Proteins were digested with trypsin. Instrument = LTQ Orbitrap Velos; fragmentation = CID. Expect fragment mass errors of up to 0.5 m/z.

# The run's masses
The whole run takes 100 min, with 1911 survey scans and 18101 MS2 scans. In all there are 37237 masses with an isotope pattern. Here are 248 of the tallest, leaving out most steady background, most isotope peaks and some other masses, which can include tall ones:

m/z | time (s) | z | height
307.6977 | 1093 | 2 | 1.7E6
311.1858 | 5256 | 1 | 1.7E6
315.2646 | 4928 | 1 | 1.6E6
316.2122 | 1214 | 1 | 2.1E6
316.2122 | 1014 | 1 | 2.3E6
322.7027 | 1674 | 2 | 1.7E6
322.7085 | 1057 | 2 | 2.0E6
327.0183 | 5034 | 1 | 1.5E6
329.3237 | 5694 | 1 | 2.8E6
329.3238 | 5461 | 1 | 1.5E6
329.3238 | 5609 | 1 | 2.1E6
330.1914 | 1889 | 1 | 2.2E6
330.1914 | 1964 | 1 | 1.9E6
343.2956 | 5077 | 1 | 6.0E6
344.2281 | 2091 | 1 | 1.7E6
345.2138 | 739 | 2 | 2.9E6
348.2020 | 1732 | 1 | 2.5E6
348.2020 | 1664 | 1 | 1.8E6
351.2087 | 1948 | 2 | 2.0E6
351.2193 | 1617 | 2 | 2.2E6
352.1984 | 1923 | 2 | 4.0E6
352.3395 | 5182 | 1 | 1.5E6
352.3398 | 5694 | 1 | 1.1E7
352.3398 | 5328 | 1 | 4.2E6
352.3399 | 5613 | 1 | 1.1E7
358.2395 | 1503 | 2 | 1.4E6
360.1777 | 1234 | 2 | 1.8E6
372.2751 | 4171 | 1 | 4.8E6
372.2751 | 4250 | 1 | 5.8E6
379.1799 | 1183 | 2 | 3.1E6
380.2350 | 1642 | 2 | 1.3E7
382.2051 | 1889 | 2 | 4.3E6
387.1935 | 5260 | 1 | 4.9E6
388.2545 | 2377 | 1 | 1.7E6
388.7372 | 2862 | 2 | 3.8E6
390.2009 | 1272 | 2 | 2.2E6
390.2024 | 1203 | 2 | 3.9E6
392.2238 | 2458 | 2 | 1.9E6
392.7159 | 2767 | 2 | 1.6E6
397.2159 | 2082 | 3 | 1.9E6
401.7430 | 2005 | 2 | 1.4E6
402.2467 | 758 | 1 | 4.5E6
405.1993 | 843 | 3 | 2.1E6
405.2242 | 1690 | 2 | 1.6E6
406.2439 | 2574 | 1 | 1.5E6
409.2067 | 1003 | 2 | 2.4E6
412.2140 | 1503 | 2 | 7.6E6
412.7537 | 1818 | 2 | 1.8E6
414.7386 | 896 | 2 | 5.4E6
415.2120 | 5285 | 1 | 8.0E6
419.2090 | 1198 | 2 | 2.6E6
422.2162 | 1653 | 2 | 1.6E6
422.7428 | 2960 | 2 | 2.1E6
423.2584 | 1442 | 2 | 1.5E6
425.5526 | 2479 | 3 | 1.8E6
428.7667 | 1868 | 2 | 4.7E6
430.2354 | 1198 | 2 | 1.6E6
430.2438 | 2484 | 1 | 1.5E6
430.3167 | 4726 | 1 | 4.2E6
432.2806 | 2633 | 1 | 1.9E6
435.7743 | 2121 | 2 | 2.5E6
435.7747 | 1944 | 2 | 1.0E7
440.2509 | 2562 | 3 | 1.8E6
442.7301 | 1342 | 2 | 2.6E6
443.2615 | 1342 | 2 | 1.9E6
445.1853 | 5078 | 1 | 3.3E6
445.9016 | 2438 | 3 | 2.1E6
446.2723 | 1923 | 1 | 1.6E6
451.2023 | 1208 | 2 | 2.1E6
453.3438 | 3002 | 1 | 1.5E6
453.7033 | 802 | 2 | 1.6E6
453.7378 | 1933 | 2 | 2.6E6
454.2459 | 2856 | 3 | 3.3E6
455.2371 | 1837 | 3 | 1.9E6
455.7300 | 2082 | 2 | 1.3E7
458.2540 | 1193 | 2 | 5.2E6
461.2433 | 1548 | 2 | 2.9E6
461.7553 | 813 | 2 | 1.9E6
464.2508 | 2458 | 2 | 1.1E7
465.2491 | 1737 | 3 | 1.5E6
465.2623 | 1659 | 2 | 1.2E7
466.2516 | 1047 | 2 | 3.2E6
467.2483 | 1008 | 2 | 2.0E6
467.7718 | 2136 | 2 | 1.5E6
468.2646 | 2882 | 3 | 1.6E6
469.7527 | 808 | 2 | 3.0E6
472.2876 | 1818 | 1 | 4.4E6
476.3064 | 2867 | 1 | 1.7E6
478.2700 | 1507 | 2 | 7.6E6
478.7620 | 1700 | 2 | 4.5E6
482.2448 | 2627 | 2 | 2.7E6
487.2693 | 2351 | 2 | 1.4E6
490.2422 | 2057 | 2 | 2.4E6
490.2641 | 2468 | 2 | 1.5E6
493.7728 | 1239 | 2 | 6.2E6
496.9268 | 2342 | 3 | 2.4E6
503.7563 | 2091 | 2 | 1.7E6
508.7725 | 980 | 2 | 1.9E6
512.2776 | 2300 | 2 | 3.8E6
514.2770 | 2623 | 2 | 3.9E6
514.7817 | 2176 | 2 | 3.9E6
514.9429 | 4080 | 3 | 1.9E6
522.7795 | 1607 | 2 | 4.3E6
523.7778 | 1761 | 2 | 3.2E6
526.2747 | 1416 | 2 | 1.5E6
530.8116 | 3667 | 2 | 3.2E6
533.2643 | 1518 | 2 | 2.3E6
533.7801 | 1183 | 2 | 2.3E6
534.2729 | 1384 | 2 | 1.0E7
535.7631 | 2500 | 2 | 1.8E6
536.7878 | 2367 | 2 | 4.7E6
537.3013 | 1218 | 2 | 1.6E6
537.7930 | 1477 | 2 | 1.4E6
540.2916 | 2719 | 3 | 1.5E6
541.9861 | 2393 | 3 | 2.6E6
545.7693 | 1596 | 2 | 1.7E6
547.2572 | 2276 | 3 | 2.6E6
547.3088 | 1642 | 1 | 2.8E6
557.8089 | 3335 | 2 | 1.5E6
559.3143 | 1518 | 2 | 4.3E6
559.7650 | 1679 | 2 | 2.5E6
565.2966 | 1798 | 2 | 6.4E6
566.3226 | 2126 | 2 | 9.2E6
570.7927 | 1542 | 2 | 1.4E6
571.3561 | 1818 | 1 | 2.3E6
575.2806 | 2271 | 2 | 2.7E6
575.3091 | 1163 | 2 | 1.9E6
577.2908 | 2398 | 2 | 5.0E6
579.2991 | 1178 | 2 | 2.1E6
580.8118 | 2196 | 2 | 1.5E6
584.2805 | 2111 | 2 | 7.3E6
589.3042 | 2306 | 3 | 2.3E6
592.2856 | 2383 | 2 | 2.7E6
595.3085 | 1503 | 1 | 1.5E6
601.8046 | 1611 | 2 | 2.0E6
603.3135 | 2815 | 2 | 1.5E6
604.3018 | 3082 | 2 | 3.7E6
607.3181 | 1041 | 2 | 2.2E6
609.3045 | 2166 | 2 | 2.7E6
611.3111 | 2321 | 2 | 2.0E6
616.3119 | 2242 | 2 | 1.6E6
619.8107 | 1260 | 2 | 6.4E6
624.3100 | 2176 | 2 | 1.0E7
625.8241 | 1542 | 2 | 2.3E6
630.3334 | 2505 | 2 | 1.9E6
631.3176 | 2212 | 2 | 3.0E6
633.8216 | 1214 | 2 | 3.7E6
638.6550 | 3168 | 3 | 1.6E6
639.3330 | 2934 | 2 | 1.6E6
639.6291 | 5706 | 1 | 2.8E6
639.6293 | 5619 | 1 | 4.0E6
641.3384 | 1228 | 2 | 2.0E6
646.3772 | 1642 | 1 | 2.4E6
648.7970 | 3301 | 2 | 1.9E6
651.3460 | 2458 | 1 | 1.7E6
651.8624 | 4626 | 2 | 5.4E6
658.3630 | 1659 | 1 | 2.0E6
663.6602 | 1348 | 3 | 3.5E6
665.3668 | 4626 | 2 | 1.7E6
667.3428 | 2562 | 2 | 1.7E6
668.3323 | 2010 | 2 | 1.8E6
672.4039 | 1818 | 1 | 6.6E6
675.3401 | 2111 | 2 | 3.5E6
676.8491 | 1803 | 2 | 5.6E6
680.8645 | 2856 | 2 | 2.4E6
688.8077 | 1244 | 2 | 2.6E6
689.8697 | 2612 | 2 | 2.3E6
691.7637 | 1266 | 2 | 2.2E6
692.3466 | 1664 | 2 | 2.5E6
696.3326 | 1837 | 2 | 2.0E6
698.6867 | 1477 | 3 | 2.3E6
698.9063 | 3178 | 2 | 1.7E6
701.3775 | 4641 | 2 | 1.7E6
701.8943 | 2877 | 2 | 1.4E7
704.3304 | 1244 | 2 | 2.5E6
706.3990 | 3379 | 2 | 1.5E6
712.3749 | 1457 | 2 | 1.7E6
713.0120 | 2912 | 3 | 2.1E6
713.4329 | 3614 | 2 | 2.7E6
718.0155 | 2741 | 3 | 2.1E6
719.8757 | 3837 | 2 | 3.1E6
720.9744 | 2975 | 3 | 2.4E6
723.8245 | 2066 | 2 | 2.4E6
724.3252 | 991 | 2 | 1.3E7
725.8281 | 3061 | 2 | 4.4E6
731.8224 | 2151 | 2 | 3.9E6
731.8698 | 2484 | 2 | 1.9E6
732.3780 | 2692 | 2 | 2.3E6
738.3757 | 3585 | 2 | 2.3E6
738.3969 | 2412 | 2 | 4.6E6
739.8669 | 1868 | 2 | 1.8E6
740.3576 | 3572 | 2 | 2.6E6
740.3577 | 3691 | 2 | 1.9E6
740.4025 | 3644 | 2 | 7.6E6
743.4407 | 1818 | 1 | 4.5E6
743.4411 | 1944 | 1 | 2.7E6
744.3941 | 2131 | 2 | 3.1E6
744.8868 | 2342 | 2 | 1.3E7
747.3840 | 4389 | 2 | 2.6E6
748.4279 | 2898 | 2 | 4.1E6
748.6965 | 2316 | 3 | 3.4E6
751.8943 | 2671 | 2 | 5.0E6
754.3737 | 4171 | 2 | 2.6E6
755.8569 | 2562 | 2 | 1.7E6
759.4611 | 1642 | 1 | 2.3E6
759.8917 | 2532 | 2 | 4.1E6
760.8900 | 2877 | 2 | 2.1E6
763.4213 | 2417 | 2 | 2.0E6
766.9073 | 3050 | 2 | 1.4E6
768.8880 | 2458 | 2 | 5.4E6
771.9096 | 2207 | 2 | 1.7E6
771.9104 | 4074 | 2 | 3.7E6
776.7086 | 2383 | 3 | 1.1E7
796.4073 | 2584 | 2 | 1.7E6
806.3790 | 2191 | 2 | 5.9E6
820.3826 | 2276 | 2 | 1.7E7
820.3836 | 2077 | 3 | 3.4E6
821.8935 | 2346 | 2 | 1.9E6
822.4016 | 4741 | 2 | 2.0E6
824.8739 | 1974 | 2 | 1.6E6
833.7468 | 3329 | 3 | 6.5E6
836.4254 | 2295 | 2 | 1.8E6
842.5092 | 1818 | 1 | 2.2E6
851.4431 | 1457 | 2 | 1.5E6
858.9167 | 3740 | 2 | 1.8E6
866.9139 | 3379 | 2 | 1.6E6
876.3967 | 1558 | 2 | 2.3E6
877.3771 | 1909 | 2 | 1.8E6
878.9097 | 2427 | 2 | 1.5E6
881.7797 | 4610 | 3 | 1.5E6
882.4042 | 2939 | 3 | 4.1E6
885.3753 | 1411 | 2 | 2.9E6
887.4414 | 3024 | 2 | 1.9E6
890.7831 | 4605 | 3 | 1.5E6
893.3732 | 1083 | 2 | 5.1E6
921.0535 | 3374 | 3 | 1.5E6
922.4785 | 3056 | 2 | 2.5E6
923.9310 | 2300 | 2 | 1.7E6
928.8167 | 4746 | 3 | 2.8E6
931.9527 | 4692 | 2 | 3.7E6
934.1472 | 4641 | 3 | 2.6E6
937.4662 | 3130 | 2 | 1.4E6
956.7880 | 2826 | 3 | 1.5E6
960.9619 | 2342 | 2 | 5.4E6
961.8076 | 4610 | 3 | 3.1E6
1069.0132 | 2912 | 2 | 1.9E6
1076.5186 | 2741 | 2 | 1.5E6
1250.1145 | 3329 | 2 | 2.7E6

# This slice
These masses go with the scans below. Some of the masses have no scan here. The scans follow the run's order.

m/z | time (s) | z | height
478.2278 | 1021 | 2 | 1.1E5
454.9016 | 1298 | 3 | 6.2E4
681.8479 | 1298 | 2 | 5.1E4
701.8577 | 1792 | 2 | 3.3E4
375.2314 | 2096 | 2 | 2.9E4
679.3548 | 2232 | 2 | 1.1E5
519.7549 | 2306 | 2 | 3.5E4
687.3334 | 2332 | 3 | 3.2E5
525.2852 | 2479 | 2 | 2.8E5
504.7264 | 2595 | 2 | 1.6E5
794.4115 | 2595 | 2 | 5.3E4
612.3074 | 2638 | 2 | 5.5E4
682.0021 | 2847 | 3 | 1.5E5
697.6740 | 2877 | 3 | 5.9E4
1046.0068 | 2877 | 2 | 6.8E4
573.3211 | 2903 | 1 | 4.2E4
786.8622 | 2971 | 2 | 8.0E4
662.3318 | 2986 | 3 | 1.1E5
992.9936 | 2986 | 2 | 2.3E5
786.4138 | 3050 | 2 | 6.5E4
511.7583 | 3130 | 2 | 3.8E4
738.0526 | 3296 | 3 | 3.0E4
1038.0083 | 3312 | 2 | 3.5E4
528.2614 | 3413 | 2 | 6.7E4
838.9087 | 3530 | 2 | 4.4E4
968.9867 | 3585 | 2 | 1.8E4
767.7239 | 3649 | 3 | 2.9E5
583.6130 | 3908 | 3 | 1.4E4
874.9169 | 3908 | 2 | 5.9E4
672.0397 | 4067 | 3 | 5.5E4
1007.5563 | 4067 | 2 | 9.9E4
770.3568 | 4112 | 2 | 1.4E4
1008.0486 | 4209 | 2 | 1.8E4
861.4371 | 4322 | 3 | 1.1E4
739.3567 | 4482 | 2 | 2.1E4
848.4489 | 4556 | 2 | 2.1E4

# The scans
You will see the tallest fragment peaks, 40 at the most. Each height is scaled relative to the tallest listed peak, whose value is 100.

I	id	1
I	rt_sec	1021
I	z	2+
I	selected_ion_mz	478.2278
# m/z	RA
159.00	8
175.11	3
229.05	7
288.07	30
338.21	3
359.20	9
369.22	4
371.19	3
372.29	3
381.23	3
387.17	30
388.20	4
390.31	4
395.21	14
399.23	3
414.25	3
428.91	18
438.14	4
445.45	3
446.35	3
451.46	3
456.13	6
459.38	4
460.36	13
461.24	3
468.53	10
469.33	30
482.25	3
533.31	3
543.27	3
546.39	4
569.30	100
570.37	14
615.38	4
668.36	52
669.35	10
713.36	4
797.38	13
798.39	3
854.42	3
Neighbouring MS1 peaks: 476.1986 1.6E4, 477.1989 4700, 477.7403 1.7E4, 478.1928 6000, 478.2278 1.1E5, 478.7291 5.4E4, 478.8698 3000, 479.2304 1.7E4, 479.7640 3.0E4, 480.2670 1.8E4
Proposed peptides:
  TGEVSSGYR (near certain)
Matched peaks:
mz,ion
159.00,b2
175.11,y1
288.07,b3
338.21,y2
359.20,a4
369.22,b4-H2O
387.17,b4
388.20,b4 M+1
395.21,y3
399.23,y7 2+
456.13,b5-H2O
469.33,precursor-H2O 2+
482.25,y4
533.31,a6
543.27,b6-H2O
569.30,y5
570.37,y5 M+1
668.36,y6
669.35,y6 M+1
797.38,y7
798.39,y7 M+1
854.42,y8

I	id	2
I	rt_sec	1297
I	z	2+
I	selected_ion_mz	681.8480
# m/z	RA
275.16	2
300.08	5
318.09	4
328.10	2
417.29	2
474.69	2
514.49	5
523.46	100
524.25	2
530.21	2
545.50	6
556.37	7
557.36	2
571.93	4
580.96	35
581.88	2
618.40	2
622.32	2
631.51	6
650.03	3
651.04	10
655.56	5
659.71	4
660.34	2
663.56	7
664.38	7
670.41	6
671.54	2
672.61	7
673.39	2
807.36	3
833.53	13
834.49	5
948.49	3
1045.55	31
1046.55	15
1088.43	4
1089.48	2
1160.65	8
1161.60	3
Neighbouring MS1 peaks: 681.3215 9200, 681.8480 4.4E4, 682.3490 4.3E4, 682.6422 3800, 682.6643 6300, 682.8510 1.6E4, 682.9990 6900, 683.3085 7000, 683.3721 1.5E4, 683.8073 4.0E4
Proposed peptides:
  TTDPDYNPAIKK (near certain)
Matched peaks:
mz,ion
275.16,y2
300.08,b3-H2O
318.09,b3
523.46,y9 2+
530.21,b5
556.37,y5
557.36,y5 M+1
580.96,y10 2+
622.32,y11-H2O 2+
631.51,y11 2+
670.41,y6
671.54,y6 M+1
807.36,b7
833.53,y7
834.49,y7 M+1
948.49,y8
1045.55,y9
1046.55,y9 M+1
1088.43,b10
1089.48,b10 M+1
1160.65,y10
1161.60,y10 M+1

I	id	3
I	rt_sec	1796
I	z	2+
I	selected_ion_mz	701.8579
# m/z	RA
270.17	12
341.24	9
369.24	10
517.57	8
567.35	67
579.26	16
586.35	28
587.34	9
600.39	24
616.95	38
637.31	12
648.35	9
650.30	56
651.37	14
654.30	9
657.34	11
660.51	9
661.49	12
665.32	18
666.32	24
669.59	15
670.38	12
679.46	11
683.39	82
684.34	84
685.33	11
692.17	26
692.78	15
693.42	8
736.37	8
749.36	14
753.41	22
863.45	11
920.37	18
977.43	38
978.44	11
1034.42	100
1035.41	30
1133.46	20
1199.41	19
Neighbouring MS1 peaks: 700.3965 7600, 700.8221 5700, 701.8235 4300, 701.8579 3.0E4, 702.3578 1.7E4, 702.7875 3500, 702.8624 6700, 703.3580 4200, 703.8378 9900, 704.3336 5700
Proposed peptides:
  VGVIGGGNVAM[+15.9949]DAAR (very likely)
Matched peaks:
mz,ion
341.24,a4
369.24,b4
579.26,y5
637.31,b8-NH3
650.30,y6
651.37,y6 M+1
654.30,b8
692.78,precursor-H2O 2+
736.37,b9-NH3
749.36,y7
753.41,b9
863.45,y8
920.37,y9
977.43,y10
978.44,y10 M+1
1034.42,y11
1035.41,y11 M+1

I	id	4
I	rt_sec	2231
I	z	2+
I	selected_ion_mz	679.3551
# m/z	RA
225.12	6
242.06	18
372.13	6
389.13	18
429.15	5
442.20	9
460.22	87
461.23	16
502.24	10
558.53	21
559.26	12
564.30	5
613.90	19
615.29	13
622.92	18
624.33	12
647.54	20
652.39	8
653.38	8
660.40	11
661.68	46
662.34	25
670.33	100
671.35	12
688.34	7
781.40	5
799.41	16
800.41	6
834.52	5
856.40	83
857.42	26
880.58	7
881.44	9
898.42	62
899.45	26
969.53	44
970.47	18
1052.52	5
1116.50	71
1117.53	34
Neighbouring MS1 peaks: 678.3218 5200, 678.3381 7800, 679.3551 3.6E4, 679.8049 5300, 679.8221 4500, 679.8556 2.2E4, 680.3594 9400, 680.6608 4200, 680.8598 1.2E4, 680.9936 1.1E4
Proposed peptides:
  IQM[+15.9949]LGEPLPSEK (near certain)
Matched peaks:
mz,ion
225.12,b2-NH3
242.06,b2
372.13,b3-NH3
389.13,b3
429.15,y8 2+
442.20,y4-H2O
460.22,y4
461.23,y4 M+1
502.24,b4
559.26,b5
613.90,y11-H2O 2+
622.92,y11 2+
652.39,y6-H2O
653.38,y6-NH3
688.34,b6
781.40,y7-H2O
799.41,y7
800.41,y7 M+1
856.40,y8
857.42,y8 M+1
880.58,b8-H2O
881.44,b8-NH3
898.42,b8
899.45,b8 M+1
969.53,y9
970.47,y9 M+1
1116.50,y10
1117.53,y10 M+1

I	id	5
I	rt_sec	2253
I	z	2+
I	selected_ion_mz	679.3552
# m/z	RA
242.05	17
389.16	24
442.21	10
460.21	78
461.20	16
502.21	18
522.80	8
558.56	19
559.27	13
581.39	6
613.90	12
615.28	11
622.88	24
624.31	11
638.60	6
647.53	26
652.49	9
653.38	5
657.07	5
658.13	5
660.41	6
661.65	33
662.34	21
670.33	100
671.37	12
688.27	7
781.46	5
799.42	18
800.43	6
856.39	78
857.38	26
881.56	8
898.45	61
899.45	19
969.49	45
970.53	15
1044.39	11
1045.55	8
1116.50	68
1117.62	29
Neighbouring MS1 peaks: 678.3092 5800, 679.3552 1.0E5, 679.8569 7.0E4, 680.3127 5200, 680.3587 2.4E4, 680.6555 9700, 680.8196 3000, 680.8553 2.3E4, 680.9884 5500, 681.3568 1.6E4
The same precursor as scan 4 and at about the same time. The peaks in common include that scan's b6, b8, y4, y7, y8, y9, y10 and y11 2+.
Proposed peptides:
  IQM[+15.9949]LGEPLPSEK (near certain)
Matched peaks:
mz,ion
242.05,b2
389.16,b3
442.21,y4-H2O
460.21,y4
461.20,y4 M+1
502.21,b4
559.27,b5
613.90,y11-H2O 2+
622.88,y11 2+
660.41,a6
688.27,b6
781.46,y7-H2O
799.42,y7
800.43,y7 M+1
856.39,y8
857.38,y8 M+1
881.56,b8-NH3
898.45,b8
899.45,b8 M+1
969.49,y9
970.53,y9 M+1
1116.50,y10
1117.62,y10 M+1

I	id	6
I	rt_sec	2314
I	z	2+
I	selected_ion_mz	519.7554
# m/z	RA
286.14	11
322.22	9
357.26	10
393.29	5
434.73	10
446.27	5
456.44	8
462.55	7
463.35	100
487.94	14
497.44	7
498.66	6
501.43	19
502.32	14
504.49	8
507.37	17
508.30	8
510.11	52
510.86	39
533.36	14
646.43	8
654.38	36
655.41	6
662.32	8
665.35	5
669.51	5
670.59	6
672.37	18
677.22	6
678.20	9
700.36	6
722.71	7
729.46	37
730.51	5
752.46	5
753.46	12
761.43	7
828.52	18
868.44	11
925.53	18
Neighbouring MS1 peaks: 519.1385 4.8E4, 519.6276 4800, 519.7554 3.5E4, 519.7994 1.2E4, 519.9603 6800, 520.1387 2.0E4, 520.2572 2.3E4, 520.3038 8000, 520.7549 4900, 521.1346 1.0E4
Proposed peptides:
  LGDVM[+15.9949]NAFR (near certain)
Matched peaks:
mz,ion
286.14,b3
322.22,y2
357.26,a4
393.29,y3
434.73,y7 2+
463.35,y8 2+
507.37,y4
646.43,b6
654.38,y5
655.41,y5 M+1
700.36,b7-NH3
753.46,y6
868.44,y7
925.53,y8

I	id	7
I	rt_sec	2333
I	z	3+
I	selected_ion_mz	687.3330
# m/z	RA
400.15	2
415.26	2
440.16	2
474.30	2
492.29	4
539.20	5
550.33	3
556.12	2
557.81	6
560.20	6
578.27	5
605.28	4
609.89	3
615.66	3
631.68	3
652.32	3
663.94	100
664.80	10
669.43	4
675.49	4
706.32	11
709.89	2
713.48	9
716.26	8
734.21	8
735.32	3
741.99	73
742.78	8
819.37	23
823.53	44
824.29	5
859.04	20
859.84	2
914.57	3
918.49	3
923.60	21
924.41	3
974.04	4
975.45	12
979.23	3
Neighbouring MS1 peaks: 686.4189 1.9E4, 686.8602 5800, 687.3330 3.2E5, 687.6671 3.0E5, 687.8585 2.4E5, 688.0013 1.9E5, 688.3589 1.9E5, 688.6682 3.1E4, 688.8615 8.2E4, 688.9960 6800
Proposed peptides:
  LTEAYGVPDAGAGSM[+15.9949]HAALGR (near certain)
Matched peaks:
mz,ion
415.26,b4
557.81,y12 2+
578.27,b5
663.94,y14 2+
706.32,a7
713.48,y15 2+
734.21,b7
735.32,b7 M+1
741.99,y16 2+
823.53,y17 2+
859.04,y18 2+
923.60,y19 2+
974.04,y20 2+

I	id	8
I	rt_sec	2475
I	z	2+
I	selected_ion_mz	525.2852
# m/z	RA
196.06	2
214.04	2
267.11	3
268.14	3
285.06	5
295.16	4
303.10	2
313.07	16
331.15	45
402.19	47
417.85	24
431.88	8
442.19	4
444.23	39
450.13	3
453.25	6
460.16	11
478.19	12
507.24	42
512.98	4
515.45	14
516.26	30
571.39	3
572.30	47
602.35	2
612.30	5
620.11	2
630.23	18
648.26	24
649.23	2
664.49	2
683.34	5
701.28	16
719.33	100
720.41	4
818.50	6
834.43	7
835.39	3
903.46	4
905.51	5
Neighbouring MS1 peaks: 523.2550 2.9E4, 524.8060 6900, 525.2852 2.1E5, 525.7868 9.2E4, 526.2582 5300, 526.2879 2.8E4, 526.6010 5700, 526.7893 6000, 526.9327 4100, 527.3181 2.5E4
Proposed peptides:
  GSSVFGLAPSK (near certain)
Matched peaks:
mz,ion
214.04,b3-H2O
303.10,a4
313.07,b4-H2O
331.15,y3 or b4
402.19,y4
444.23,y9-H2O 2+
450.13,a5
453.25,y9 2+
460.16,b5-H2O
478.19,b5
516.26,precursor-H2O 2+
572.30,y6
630.23,b7-H2O
648.26,b7
649.23,b7 M+1
701.28,b8-H2O
719.33,y7
720.41,y7 M+1
818.50,y8
903.46,b10
905.51,y9

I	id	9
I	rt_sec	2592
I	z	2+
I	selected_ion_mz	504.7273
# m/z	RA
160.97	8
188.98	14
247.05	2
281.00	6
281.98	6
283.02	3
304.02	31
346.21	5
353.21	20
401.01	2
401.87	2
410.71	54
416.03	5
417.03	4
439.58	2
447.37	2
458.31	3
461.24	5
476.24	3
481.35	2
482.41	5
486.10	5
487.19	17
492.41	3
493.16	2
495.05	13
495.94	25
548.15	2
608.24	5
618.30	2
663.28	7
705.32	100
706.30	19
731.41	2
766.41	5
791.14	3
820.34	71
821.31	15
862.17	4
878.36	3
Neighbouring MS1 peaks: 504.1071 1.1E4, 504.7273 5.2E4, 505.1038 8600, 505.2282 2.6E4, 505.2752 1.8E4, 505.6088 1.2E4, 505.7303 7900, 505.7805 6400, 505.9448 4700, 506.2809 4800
Proposed peptides:
  GMDPFDQAK (near certain)
Matched peaks:
mz,ion
160.97,a2
188.98,b2
304.02,b3
346.21,y3
353.21,y6 2+
401.01,b4
410.71,y7 2+
461.24,y4
476.24,y8 2+
495.94,precursor-H2O 2+
548.15,b5
608.24,y5
663.28,b6
705.32,y6
706.30,y6 M+1
791.14,b7
820.34,y7
821.31,y7 M+1
862.17,b8

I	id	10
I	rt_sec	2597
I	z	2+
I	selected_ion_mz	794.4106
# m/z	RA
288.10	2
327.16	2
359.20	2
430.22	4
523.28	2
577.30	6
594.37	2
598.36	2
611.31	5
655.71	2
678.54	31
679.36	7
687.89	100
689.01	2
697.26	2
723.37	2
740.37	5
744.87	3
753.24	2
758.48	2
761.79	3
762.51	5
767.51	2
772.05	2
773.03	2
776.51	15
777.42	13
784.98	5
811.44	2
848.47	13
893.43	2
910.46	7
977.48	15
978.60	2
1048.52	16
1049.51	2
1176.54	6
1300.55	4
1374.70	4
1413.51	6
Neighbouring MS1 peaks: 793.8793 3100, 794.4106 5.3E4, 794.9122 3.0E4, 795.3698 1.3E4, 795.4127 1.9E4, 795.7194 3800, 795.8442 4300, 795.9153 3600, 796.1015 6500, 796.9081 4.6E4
Proposed peptides:
  VNPTQAEAVTM[+15.9949]AALR (near certain)
Matched peaks:
mz,ion
288.10,y2
359.20,y3
430.22,y4
523.28,b5-NH3
577.30,y5
594.37,b6-NH3
611.31,b6
678.54,y6
679.36,y6 M+1
687.89,y13 2+
723.37,b7-NH3
740.37,b7
744.87,y14 2+
777.42,y7
811.44,b8
848.47,y8
893.43,b9-NH3
910.46,b9
977.48,y9
978.60,y9 M+1
1048.52,y10
1049.51,y10 M+1
1176.54,y11
1300.55,b13
1374.70,y13

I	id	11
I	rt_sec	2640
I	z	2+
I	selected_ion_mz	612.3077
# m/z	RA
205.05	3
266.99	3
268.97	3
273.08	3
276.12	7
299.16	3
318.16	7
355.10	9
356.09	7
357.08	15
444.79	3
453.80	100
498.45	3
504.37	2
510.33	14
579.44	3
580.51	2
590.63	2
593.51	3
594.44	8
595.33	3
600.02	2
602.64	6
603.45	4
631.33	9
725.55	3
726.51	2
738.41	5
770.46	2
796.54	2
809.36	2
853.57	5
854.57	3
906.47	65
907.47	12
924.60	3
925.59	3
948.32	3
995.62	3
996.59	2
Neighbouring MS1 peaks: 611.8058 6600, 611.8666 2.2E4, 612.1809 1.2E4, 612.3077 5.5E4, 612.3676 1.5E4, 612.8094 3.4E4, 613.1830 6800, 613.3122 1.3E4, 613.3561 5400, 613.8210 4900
Proposed peptides:
  GFIPASM[+15.9949]IDTR (near certain)
Matched peaks:
mz,ion
205.05,b2
276.12,y2
318.16,b3
453.80,y8 2+
504.37,y4
510.33,y9 2+
738.41,y6
809.36,y7
906.47,y8
907.47,y8 M+1
948.32,b9

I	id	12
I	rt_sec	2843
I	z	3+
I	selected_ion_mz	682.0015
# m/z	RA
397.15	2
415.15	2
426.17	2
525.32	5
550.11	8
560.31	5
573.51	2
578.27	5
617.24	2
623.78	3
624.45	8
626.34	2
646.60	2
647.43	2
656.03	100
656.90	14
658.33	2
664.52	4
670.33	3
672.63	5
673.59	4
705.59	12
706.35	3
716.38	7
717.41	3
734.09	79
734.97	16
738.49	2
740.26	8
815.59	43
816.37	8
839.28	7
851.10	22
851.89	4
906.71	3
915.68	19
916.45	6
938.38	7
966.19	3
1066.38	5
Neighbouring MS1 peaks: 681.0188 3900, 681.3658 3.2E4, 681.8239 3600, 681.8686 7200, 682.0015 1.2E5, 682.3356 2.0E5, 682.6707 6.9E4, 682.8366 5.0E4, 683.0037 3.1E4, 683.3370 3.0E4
Against scan 7, this peptide measures about 15.99 Da lighter. Recurring here: that scan's b4 and b5. Shifted by that mass, divided by the ion's charge: scan 7's y14 2+ to 656.03, y15 2+ to 705.59, y16 2+ to 734.09, y17 2+ to 815.59, y18 2+ to 851.10.
Proposed peptides:
  LTEAYGVPDAGAGSMHAALGR (near certain)
Matched peaks:
mz,ion
397.15,b4-H2O
415.15,b4
560.31,b5-H2O
573.51,b12 2+
578.27,b5
617.24,b6-H2O
624.45,y6
656.03,y14 2+
705.59,y15 2+
716.38,b7-H2O
717.41,b7-H2O M+1
734.09,y16 2+
815.59,y17 2+
851.10,y18 2+
915.68,y19 2+
966.19,y20 2+

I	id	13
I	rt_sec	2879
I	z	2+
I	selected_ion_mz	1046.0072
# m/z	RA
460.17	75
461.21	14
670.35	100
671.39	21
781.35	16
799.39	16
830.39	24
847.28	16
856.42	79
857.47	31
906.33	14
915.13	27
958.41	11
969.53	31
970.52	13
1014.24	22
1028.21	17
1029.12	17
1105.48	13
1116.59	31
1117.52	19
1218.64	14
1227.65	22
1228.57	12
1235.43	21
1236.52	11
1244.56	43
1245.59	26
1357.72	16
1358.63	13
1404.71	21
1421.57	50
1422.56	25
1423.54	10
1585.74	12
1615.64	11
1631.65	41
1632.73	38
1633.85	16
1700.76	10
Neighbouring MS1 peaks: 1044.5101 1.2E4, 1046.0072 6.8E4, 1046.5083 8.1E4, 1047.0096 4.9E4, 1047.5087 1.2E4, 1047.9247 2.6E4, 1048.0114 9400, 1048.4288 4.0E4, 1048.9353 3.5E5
Relative to scan 5, this peptide measures about 733.30 Da heavier. The peaks in common include that scan's y4, y7, y8, y9 and y10. Moved by the same mass: scan 5's b4 to 1235.43 (b10 here), b6 to 1421.57 (b12 here), b8 to 1631.65 (b14 here).
Proposed peptides:
  YVQDNNIQM[+15.9949]LGEPLPSEK (near certain)
Matched peaks:
mz,ion
460.17,y4
461.21,y4 M+1
670.35,y6
671.39,y6 M+1
781.35,y7-H2O
799.39,y7
830.39,b7-NH3
847.28,b7
856.42,y8
857.47,y8 M+1
915.13,y16 2+
958.41,b8-NH3
969.53,y9
970.52,y9 M+1
1105.48,b9-NH3
1116.59,y10
1117.52,y10 M+1
1227.65,y11-NH3
1228.57,y11-NH3 M+1
1235.43,b10
1236.52,b10 M+1
1244.56,y11
1245.59,y11 M+1
1357.72,y12
1358.63,y12 M+1
1421.57,b12
1422.56,b12 M+1
1585.74,y14
1631.65,b14
1632.73,b14 M+1
1700.76,y15

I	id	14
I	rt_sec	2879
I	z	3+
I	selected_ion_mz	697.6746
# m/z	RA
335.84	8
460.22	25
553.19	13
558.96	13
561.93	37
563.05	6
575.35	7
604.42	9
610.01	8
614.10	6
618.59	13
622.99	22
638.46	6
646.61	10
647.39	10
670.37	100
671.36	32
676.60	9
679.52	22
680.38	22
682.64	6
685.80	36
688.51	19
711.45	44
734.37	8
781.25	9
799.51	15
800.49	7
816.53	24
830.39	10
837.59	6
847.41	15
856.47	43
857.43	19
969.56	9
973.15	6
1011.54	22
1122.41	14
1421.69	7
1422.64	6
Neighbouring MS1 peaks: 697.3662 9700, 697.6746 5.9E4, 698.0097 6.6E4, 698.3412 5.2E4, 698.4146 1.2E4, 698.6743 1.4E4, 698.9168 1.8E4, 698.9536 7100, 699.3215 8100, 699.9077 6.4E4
The same neutral mass as scan 13, at another charge and at about the same time. Recurring here: that scan's b7, b12, y4, y6, y7, y8 and y9.
Proposed peptides:
  YVQDNNIQM[+15.9949]LGEPLPSEK (very likely)
Matched peaks:
mz,ion
335.84,y6 2+
460.22,y4
558.96,y10 2+
561.93,b9 2+
618.59,b10 2+
622.99,y11 2+
646.61,b11 2+
670.37,y6
671.36,y6 M+1
679.52,y12 2+
711.45,b12 2+
734.37,b6
799.51,y7
800.49,y7 M+1
816.53,b14 2+
830.39,b7-NH3
847.41,b7
856.47,y8
857.43,y8 M+1
969.56,y9
973.15,b17 2+
1122.41,b9
1421.69,b12
1422.64,b12 M+1

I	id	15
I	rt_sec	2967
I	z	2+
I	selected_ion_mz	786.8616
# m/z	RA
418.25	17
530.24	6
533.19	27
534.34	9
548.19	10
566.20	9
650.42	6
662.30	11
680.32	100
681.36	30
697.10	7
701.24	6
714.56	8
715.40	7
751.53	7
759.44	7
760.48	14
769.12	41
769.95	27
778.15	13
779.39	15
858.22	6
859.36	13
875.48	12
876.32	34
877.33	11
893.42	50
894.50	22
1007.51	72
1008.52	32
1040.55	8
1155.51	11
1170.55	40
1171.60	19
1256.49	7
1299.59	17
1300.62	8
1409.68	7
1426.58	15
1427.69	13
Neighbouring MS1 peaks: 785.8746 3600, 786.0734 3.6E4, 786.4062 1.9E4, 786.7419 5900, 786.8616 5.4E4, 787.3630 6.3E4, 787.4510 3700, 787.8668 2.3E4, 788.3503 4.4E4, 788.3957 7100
Proposed peptides:
  GSEEYNNVFDTAVK (near certain)
Matched peaks:
mz,ion
418.25,y4
533.19,y5
534.34,y5 M+1
548.19,b5-H2O
566.20,b5
650.42,y11 2+
662.30,y6-H2O or b6-H2O
680.32,y6
681.36,y6 M+1
778.15,precursor-H2O 2+
779.39,y7
875.48,y8-H2O
876.32,b8-NH3
877.33,b8-NH3 M+1
893.42,y8
894.50,y8 M+1
1007.51,y9
1008.52,y9 M+1
1040.55,b9
1155.51,b10
1170.55,y10
1171.60,y10 M+1
1256.49,b11
1299.59,y11
1300.62,y11 M+1
1409.68,b13-NH3
1426.58,b13
1427.69,b13 M+1

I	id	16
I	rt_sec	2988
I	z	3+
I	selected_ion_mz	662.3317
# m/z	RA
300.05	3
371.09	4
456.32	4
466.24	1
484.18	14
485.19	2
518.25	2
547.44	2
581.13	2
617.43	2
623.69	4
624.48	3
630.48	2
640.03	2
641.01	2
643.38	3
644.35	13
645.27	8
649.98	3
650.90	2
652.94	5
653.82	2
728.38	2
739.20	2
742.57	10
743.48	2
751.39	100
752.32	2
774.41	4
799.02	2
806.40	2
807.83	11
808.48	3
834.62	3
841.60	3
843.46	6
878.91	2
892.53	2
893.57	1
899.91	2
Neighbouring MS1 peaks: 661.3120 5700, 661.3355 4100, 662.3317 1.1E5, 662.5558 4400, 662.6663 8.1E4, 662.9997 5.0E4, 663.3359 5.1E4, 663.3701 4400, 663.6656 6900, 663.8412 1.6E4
Proposed peptides:
  ADIALPSATQNEINEEAAK (very likely)
Matched peaks:
mz,ion
300.05,b3
371.09,b4
484.18,b5
485.19,b5 M+1
581.13,b6
623.69,y11 2+
644.35,y6-NH3
739.20,b8
742.57,y14-H2O 2+
751.39,y14 2+
774.41,y7
807.83,y15 2+
843.46,y16 2+
899.91,y17 2+

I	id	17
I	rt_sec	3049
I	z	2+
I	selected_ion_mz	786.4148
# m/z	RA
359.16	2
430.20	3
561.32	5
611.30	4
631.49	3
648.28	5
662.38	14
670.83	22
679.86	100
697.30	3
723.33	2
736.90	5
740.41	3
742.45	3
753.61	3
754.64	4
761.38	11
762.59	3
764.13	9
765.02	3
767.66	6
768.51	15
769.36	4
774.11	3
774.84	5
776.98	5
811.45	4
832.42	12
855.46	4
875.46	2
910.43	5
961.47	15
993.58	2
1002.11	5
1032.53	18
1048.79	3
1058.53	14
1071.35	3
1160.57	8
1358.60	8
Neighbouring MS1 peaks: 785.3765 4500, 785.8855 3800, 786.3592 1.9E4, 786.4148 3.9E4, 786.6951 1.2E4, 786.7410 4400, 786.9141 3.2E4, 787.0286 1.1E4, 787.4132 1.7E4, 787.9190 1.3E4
Compared with scan 10, the neutral mass is about 15.99 Da lighter. The peaks in common include scan 10's b6, b7, b8, b9, y3 and y4. Shifted by that mass: that scan's y5 to 561.32, y6 to 662.38, y7 to 761.38, y8 to 832.42, y9 to 961.47.
Proposed peptides:
  VNPTQAEAVTMAALR (near certain)
Matched peaks:
mz,ion
359.16,y3
430.20,y4
561.32,y5
611.30,b6
631.49,y12 2+
662.38,y6
670.83,y13-H2O 2+
679.86,y13 2+
723.33,b7-NH3
736.90,y14 2+
740.41,b7
761.38,y7
811.45,b8
832.42,y8
910.43,b9
961.47,y9
993.58,b10-H2O
1032.53,y10
1160.57,y11
1358.60,y13

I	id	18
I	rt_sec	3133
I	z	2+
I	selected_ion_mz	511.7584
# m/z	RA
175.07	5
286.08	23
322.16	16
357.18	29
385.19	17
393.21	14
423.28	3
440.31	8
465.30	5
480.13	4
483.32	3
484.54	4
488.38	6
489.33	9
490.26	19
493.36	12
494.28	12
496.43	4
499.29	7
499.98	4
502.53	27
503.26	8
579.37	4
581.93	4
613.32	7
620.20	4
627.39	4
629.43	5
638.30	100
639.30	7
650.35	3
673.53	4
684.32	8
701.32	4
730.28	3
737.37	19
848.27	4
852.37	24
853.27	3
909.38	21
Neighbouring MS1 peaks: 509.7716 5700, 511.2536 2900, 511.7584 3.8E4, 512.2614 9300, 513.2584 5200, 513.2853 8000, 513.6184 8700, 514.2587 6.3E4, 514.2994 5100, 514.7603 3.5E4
Against scan 6, the neutral mass is about 15.99 Da lighter. The peaks in common include scan 6's b3, y2 and y3. Shifted by that mass: scan 6's y5 to 638.30, y6 to 737.37, y7 to 852.37, y8 to 909.38.
Proposed peptides:
  LGDVMNAFR (near certain)
Matched peaks:
mz,ion
175.07,y1
286.08,b3
322.16,y2
357.18,a4
385.19,b4
393.21,y3
490.26,y4-NH3
502.53,precursor-H2O 2+
613.32,b6-NH3
638.30,y5
639.30,y5 M+1
684.32,b7-NH3
701.32,b7
737.37,y6
848.27,b8
852.37,y7
853.27,y7 M+1
909.38,y8

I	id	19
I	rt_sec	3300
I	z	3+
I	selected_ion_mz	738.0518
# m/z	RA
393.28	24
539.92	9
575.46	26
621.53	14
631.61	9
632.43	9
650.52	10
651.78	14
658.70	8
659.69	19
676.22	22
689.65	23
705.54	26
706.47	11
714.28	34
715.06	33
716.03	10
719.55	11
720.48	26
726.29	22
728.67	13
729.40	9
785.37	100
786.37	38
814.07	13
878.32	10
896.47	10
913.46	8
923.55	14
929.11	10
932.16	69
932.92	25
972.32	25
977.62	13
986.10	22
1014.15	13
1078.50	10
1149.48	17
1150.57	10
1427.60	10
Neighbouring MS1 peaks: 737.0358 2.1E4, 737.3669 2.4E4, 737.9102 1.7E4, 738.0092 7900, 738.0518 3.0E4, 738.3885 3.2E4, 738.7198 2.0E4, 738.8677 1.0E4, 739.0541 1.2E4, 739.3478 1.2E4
Proposed peptides:
  VSYPIFHIN[+0.9840]NIQPGSSAPAAK (toss-up)
  VSYPIFHINN[+0.9840]IQPGSSAPAAK (toss-up)
Same sequence; the site is what is uncertain.
Matched peaks (top candidate):
mz,ion
393.28,y9 2+
650.52,b11 2+
714.28,b12 2+
785.37,y9
786.37,y9 M+1
878.32,b16 2+
896.47,y10-NH3
913.46,y10
932.16,y18 2+
1427.60,b12

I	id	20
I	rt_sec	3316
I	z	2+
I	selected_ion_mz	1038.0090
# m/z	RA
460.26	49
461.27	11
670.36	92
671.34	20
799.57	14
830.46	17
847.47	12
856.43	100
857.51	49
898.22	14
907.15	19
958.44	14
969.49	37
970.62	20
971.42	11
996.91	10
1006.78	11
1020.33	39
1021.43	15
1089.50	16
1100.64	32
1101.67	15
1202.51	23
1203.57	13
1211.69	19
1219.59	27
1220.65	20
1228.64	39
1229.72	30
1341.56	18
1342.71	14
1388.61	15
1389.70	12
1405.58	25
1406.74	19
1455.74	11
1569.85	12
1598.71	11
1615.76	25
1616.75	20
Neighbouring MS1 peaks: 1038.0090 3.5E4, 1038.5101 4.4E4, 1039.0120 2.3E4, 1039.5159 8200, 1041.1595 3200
Compared with scan 13, the neutral mass is about 16.00 Da lighter. Shared peaks include scan 13's b7, y4, y6, y7, y8 and y9. Shifted by that mass: scan 13's b10 to 1219.59, b12 to 1405.58, b14 to 1615.76, y10 to 1100.64, y11 to 1228.64.
Proposed peptides:
  YVQDNNIQMLGEPLPSEK (near certain)
Matched peaks:
mz,ion
460.26,y4
461.27,y4 M+1
670.36,y6
671.34,y6 M+1
799.57,y7
830.46,b7-NH3
847.47,b7
856.43,y8
857.51,y8 M+1
907.15,y16 2+
958.44,b8-NH3
969.49,y9
970.62,y9 M+1
1089.50,b9-NH3
1100.64,y10
1101.67,y10 M+1
1202.51,b10-NH3
1203.57,b10-NH3 M+1
1219.59,b10
1220.65,b10 M+1
1228.64,y11
1229.72,y11 M+1
1341.56,y12
1342.71,y12 M+1
1388.61,b12-NH3
1389.70,b12-NH3 M+1
1405.58,b12
1406.74,b12 M+1
1455.74,y13
1569.85,y14
1598.71,b14-NH3
1615.76,b14
1616.75,b14 M+1

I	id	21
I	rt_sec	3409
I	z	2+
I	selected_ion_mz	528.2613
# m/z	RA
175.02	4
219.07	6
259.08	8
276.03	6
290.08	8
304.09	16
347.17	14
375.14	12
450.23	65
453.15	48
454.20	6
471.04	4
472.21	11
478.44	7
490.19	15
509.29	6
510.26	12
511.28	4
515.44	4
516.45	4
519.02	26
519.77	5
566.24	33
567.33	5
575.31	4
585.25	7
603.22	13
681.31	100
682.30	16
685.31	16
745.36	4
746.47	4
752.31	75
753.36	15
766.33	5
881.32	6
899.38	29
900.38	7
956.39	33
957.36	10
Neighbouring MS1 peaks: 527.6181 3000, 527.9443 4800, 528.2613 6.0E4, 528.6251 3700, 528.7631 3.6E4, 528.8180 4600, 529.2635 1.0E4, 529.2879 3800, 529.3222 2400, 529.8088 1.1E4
Proposed peptides:
  VGFADLYDR (near certain)
Matched peaks:
mz,ion
175.02,y1
276.03,a3
290.08,y2
304.09,b3
347.17,a4
375.14,b4
450.23,y7 2+
453.15,y3
454.20,y3 M+1
472.21,b5-H2O
490.19,b5
519.02,precursor-H2O 2+
566.24,y4
567.33,y4 M+1
575.31,a6
585.25,b6-H2O
603.22,b6
681.31,y5
682.30,y5 M+1
752.31,y6
753.36,y6 M+1
766.33,b7
899.38,y7
900.38,y7 M+1
956.39,y8
957.36,y8 M+1

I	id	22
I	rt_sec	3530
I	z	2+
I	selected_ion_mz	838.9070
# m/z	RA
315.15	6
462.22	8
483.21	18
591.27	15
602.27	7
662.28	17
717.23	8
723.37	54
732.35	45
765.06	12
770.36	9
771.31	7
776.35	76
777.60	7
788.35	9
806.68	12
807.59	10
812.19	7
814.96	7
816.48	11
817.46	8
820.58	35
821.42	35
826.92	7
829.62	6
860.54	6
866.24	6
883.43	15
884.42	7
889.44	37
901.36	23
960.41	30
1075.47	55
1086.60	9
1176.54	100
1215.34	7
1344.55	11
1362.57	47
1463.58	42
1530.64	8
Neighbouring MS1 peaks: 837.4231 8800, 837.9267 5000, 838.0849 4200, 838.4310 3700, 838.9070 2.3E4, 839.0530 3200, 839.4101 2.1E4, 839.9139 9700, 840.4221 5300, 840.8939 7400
Proposed peptides:
  NVTWTDALNAEESVK (near certain)
Matched peaks:
mz,ion
462.22,y4
483.21,b4-H2O
591.27,y5
602.27,b5
662.28,y6
717.23,b6
723.37,y13-H2O 2+
732.35,y13 2+
770.36,b7-H2O
776.35,y7
788.35,b7
883.43,b8-H2O
889.44,y8
901.36,b8
960.41,y9
1075.47,y10
1086.60,b10
1176.54,y11
1344.55,b12
1362.57,y12
1463.58,y13
1530.64,b14

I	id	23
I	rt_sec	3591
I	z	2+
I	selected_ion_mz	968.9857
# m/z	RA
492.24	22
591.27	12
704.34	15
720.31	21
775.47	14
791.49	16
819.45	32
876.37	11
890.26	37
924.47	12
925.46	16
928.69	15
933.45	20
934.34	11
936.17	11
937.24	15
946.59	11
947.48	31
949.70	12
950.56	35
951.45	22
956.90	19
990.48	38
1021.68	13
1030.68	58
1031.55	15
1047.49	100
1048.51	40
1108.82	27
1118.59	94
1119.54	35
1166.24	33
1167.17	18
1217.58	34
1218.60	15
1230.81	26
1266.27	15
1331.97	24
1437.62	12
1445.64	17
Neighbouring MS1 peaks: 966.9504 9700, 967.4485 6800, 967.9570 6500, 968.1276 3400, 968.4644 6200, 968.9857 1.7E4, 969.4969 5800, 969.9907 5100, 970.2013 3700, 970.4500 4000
Proposed peptides:
  AAVEEGYVAGGGTALVDVMK (near certain)
Matched peaks:
mz,ion
492.24,y4
591.27,y5
704.34,y6
720.31,b7
775.47,y7
819.45,b8
876.37,y8
890.26,b9
924.47,y19-H2O 2+
933.45,y9
934.34,y9 M+1
947.48,b10
990.48,y10
1047.49,y11
1048.51,y11 M+1
1118.59,y12
1119.54,y12 M+1
1217.58,y13
1218.60,y13 M+1
1437.62,y15
1445.64,b16

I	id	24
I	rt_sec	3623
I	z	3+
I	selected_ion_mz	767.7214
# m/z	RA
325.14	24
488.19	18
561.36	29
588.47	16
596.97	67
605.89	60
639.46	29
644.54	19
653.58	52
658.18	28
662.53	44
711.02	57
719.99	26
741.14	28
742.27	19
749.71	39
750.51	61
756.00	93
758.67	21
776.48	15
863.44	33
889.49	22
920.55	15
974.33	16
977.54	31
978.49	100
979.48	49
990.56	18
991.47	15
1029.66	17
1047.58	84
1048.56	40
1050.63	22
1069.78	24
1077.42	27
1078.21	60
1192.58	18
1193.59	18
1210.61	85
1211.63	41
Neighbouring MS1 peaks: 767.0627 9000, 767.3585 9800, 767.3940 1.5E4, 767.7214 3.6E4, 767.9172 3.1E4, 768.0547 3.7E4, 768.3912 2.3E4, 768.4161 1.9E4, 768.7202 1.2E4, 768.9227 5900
Proposed peptides: no confident match

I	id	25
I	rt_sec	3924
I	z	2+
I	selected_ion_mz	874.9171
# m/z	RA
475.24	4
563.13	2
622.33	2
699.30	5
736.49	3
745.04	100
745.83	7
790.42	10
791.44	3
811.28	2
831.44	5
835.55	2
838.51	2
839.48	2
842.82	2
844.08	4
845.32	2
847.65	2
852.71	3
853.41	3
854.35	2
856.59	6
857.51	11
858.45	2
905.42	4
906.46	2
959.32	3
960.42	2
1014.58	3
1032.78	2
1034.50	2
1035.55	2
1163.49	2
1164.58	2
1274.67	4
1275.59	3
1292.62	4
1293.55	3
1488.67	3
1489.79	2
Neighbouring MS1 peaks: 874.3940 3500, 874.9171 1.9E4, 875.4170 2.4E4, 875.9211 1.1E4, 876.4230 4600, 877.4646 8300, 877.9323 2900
Proposed peptides:
  FIPVEEEDPAFWNR (near certain)
Matched peaks:
mz,ion
475.24,y3
622.33,y4
745.04,y12 2+
790.42,y6
791.44,y6 M+1
905.42,y7
906.46,y7 M+1
959.32,b8
960.42,b8 M+1
1034.50,y8
1035.55,y8 M+1
1163.49,y9
1164.58,y9 M+1
1274.67,b11
1292.62,y10
1293.55,y10 M+1
1488.67,y12
1489.79,y12 M+1

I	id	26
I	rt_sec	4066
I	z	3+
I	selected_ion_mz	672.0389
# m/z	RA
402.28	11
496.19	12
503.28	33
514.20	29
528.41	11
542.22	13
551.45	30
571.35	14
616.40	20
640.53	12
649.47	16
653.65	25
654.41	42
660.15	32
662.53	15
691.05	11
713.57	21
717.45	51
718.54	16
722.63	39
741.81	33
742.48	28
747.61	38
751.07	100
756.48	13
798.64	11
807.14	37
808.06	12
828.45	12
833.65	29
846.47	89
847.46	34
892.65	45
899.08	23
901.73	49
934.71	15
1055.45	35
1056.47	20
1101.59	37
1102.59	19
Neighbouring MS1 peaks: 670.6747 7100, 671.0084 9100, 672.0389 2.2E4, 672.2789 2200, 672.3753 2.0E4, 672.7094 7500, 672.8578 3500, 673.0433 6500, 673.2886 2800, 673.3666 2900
Proposed peptides:
  IVSTLGPASNDIETITALAK (near certain)
Matched peaks:
mz,ion
402.28,y4
496.19,b5-H2O
503.28,y5
514.20,b5
528.41,b11 2+
571.35,b6
616.40,y6
640.53,b13-H2O 2+
649.47,b13 2+
691.05,b14-H2O 2+
713.57,y14-H2O 2+
717.45,y7
718.54,y7 M+1
722.63,y14 2+
747.61,b15-H2O 2+
751.07,y15 2+
756.48,b15 2+
807.14,b16 2+
828.45,y8-H2O
833.65,b17-H2O 2+
846.47,y8
847.46,y8 M+1
899.08,b18 2+
901.73,y18 2+
934.71,b19 2+
1055.45,b11
1056.47,b11 M+1

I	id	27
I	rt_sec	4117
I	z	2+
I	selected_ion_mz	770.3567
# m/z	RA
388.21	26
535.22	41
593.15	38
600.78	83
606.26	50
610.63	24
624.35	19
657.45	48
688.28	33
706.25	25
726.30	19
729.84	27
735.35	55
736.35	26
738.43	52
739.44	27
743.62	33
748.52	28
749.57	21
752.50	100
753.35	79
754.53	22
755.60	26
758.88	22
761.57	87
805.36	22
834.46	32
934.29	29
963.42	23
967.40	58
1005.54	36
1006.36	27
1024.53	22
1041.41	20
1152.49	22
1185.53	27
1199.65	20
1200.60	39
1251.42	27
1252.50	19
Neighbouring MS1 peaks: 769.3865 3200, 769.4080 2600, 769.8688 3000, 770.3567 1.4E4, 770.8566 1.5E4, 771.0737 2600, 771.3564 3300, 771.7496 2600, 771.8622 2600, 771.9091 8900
Proposed peptides:
  [-17.0265]-QNYSTEVEAFVNR (near certain)
Matched peaks:
mz,ion
388.21,y3
535.22,y4
606.26,y5
706.25,b6
735.35,y6
736.35,y6 M+1
761.57,precursor-H2O 2+
805.36,b7
834.46,y7
934.29,b8
963.42,y8
1152.49,b10
1251.42,b11
1252.50,b11 M+1

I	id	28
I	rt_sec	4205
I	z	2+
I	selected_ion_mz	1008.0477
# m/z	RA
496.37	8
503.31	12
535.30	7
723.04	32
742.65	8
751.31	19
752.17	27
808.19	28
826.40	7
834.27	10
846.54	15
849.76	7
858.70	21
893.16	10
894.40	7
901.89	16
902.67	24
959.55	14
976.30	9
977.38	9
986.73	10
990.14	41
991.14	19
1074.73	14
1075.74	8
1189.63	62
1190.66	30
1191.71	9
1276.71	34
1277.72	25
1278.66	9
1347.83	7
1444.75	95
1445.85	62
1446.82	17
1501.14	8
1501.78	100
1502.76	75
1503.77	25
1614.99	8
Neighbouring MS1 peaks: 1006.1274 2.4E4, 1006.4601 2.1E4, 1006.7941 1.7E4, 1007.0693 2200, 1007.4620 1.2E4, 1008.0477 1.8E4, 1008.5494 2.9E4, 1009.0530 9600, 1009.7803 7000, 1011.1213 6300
Against scan 26, the neutral mass is about 0.99 Da heavier. The peaks in common include that scan's y5, y8, y14 2+, y15 2+ and y18 2+.
Proposed peptides:
  IVSTLGPASN[+0.9840]DIETITALAK (near certain)
Matched peaks:
mz,ion
496.37,b5-H2O
503.31,y5
723.04,y14 2+
742.65,y15-H2O 2+
751.31,y15 2+
808.19,y16 2+
826.40,b9
846.54,y8
858.70,y17 2+
893.16,y18-H2O 2+
901.89,y18 2+
959.55,y9
1074.73,y10
1075.74,y10 M+1
1189.63,y11
1190.66,y11 M+1
1276.71,y12
1277.72,y12 M+1
1347.83,y13
1444.75,y14
1445.85,y14 M+1
1501.78,y15
1502.76,y15 M+1
1614.99,y16

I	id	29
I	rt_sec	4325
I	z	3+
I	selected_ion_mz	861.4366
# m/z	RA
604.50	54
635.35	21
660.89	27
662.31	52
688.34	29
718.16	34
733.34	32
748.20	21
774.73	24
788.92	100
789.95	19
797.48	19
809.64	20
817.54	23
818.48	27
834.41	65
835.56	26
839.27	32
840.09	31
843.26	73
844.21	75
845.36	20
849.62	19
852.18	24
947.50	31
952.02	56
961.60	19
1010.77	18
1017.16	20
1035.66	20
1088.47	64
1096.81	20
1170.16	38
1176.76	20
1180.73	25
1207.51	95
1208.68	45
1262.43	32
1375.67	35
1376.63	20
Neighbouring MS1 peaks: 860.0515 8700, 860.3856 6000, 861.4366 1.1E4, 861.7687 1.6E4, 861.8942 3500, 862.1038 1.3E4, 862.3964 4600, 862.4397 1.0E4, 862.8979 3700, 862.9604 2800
Proposed peptides:
  IELSSSTSTEINLPYITAVDGM[+15.9949]PK (very likely)
Matched peaks:
mz,ion
604.50,y11 2+
660.89,y12 2+
662.31,y6
688.34,b13 2+
718.16,y13 2+
733.34,y7
774.73,y14 2+
809.64,b15-H2O 2+
818.48,b15 2+
834.41,y8
835.56,y8 M+1
839.27,y15 2+
947.50,y9
952.02,b18-H2O 2+
1010.77,b19 2+
1096.81,b21 2+
1170.16,b22 2+
1207.51,y11
1208.68,y11 M+1
1375.67,b13
1376.63,b13 M+1

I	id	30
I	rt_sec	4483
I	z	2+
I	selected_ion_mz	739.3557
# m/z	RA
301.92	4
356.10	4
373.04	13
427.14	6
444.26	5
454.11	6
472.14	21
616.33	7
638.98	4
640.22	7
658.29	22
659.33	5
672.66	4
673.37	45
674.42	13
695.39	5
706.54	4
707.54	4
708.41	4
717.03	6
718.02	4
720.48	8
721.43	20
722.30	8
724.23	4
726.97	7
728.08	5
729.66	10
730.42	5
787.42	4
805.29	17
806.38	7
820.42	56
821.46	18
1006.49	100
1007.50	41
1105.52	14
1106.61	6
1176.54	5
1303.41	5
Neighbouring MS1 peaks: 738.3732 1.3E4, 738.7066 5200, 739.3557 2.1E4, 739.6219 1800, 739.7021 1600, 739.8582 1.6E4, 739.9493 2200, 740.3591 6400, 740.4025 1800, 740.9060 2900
Proposed peptides:
  DGEAVWFGNDVLR (near certain)
Matched peaks:
mz,ion
301.92,b3
356.10,b4-NH3
373.04,b4
444.26,a5
454.11,b5-H2O
472.14,b5
616.33,y5
640.22,b6-H2O
658.29,b6
659.33,b6 M+1
673.37,y6
674.42,y6 M+1
787.42,b7-H2O
805.29,b7
806.38,b7 M+1
820.42,y7
821.46,y7 M+1
1006.49,y8
1007.50,y8 M+1
1105.52,y9
1106.61,y9 M+1
1176.54,y10

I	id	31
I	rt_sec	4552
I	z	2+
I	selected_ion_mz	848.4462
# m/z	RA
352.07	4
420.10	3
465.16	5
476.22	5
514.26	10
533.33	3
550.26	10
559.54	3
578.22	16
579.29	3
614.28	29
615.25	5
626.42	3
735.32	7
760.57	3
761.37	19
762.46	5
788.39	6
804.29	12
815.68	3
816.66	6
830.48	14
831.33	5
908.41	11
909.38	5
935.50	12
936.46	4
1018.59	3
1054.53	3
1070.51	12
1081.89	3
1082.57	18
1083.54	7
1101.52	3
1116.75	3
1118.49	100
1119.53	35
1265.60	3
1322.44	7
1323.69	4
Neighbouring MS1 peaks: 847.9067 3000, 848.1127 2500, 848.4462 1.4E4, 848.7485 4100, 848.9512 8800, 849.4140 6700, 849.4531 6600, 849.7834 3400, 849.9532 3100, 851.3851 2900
Proposed peptides:
  LLM[+15.9949]GFPLFFPQNQK (near certain)
Matched peaks:
mz,ion
550.26,a5
578.22,b5
579.29,b5 M+1
614.28,y5
615.25,y5 M+1
735.32,y12 2+
761.37,y6
762.46,y6 M+1
788.39,b7
908.41,y7
909.38,y7 M+1
935.50,b8
936.46,b8 M+1
1054.53,a9
1082.57,b9
1083.54,b9 M+1
1101.52,y9-NH3
1118.49,y9
1119.53,y9 M+1
1265.60,y10

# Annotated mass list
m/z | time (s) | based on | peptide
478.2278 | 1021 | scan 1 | TGEVSSGYR
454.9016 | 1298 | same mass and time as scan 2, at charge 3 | TTDPDYNPAIKK
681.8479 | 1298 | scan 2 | TTDPDYNPAIKK
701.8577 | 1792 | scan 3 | VGVIGGGNVAM[+15.9949]DAAR
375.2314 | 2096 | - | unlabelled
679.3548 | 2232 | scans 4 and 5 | IQM[+15.9949]LGEPLPSEK
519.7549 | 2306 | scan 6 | LGDVM[+15.9949]NAFR
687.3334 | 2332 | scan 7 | LTEAYGVPDAGAGSM[+15.9949]HAALGR
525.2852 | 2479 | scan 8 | GSSVFGLAPSK
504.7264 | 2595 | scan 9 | GMDPFDQAK
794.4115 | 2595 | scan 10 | VNPTQAEAVTM[+15.9949]AALR
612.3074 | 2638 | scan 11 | GFIPASM[+15.9949]IDTR
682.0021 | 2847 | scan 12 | LTEAYGVPDAGAGSMHAALGR
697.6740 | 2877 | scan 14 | YVQDNNIQM[+15.9949]LGEPLPSEK
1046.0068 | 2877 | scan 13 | YVQDNNIQM[+15.9949]LGEPLPSEK
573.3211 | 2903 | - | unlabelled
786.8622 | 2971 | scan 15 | GSEEYNNVFDTAVK
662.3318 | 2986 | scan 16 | ADIALPSATQNEINEEAAK
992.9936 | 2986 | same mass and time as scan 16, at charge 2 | ADIALPSATQNEINEEAAK
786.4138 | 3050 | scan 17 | VNPTQAEAVTMAALR
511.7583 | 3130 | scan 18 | LGDVMNAFR
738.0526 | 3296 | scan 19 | VSYPIFHIN[+0.9840]NIQPGSSAPAAK (site uncertain)
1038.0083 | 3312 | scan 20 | YVQDNNIQMLGEPLPSEK
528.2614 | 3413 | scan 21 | VGFADLYDR
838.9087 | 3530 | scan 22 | NVTWTDALNAEESVK
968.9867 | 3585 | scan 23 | AAVEEGYVAGGGTALVDVMK
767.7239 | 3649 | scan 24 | unlabelled
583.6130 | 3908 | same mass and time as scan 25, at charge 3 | FIPVEEEDPAFWNR
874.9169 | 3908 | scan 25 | FIPVEEEDPAFWNR
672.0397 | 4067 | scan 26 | IVSTLGPASNDIETITALAK
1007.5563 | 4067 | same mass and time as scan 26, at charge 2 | IVSTLGPASNDIETITALAK
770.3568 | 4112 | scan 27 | [-17.0265]-QNYSTEVEAFVNR
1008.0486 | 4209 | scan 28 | IVSTLGPASN[+0.9840]DIETITALAK
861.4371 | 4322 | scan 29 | IELSSSTSTEINLPYITAVDGM[+15.9949]PK
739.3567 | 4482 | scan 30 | DGEAVWFGNDVLR
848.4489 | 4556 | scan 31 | LLM[+15.9949]GFPLFFPQNQK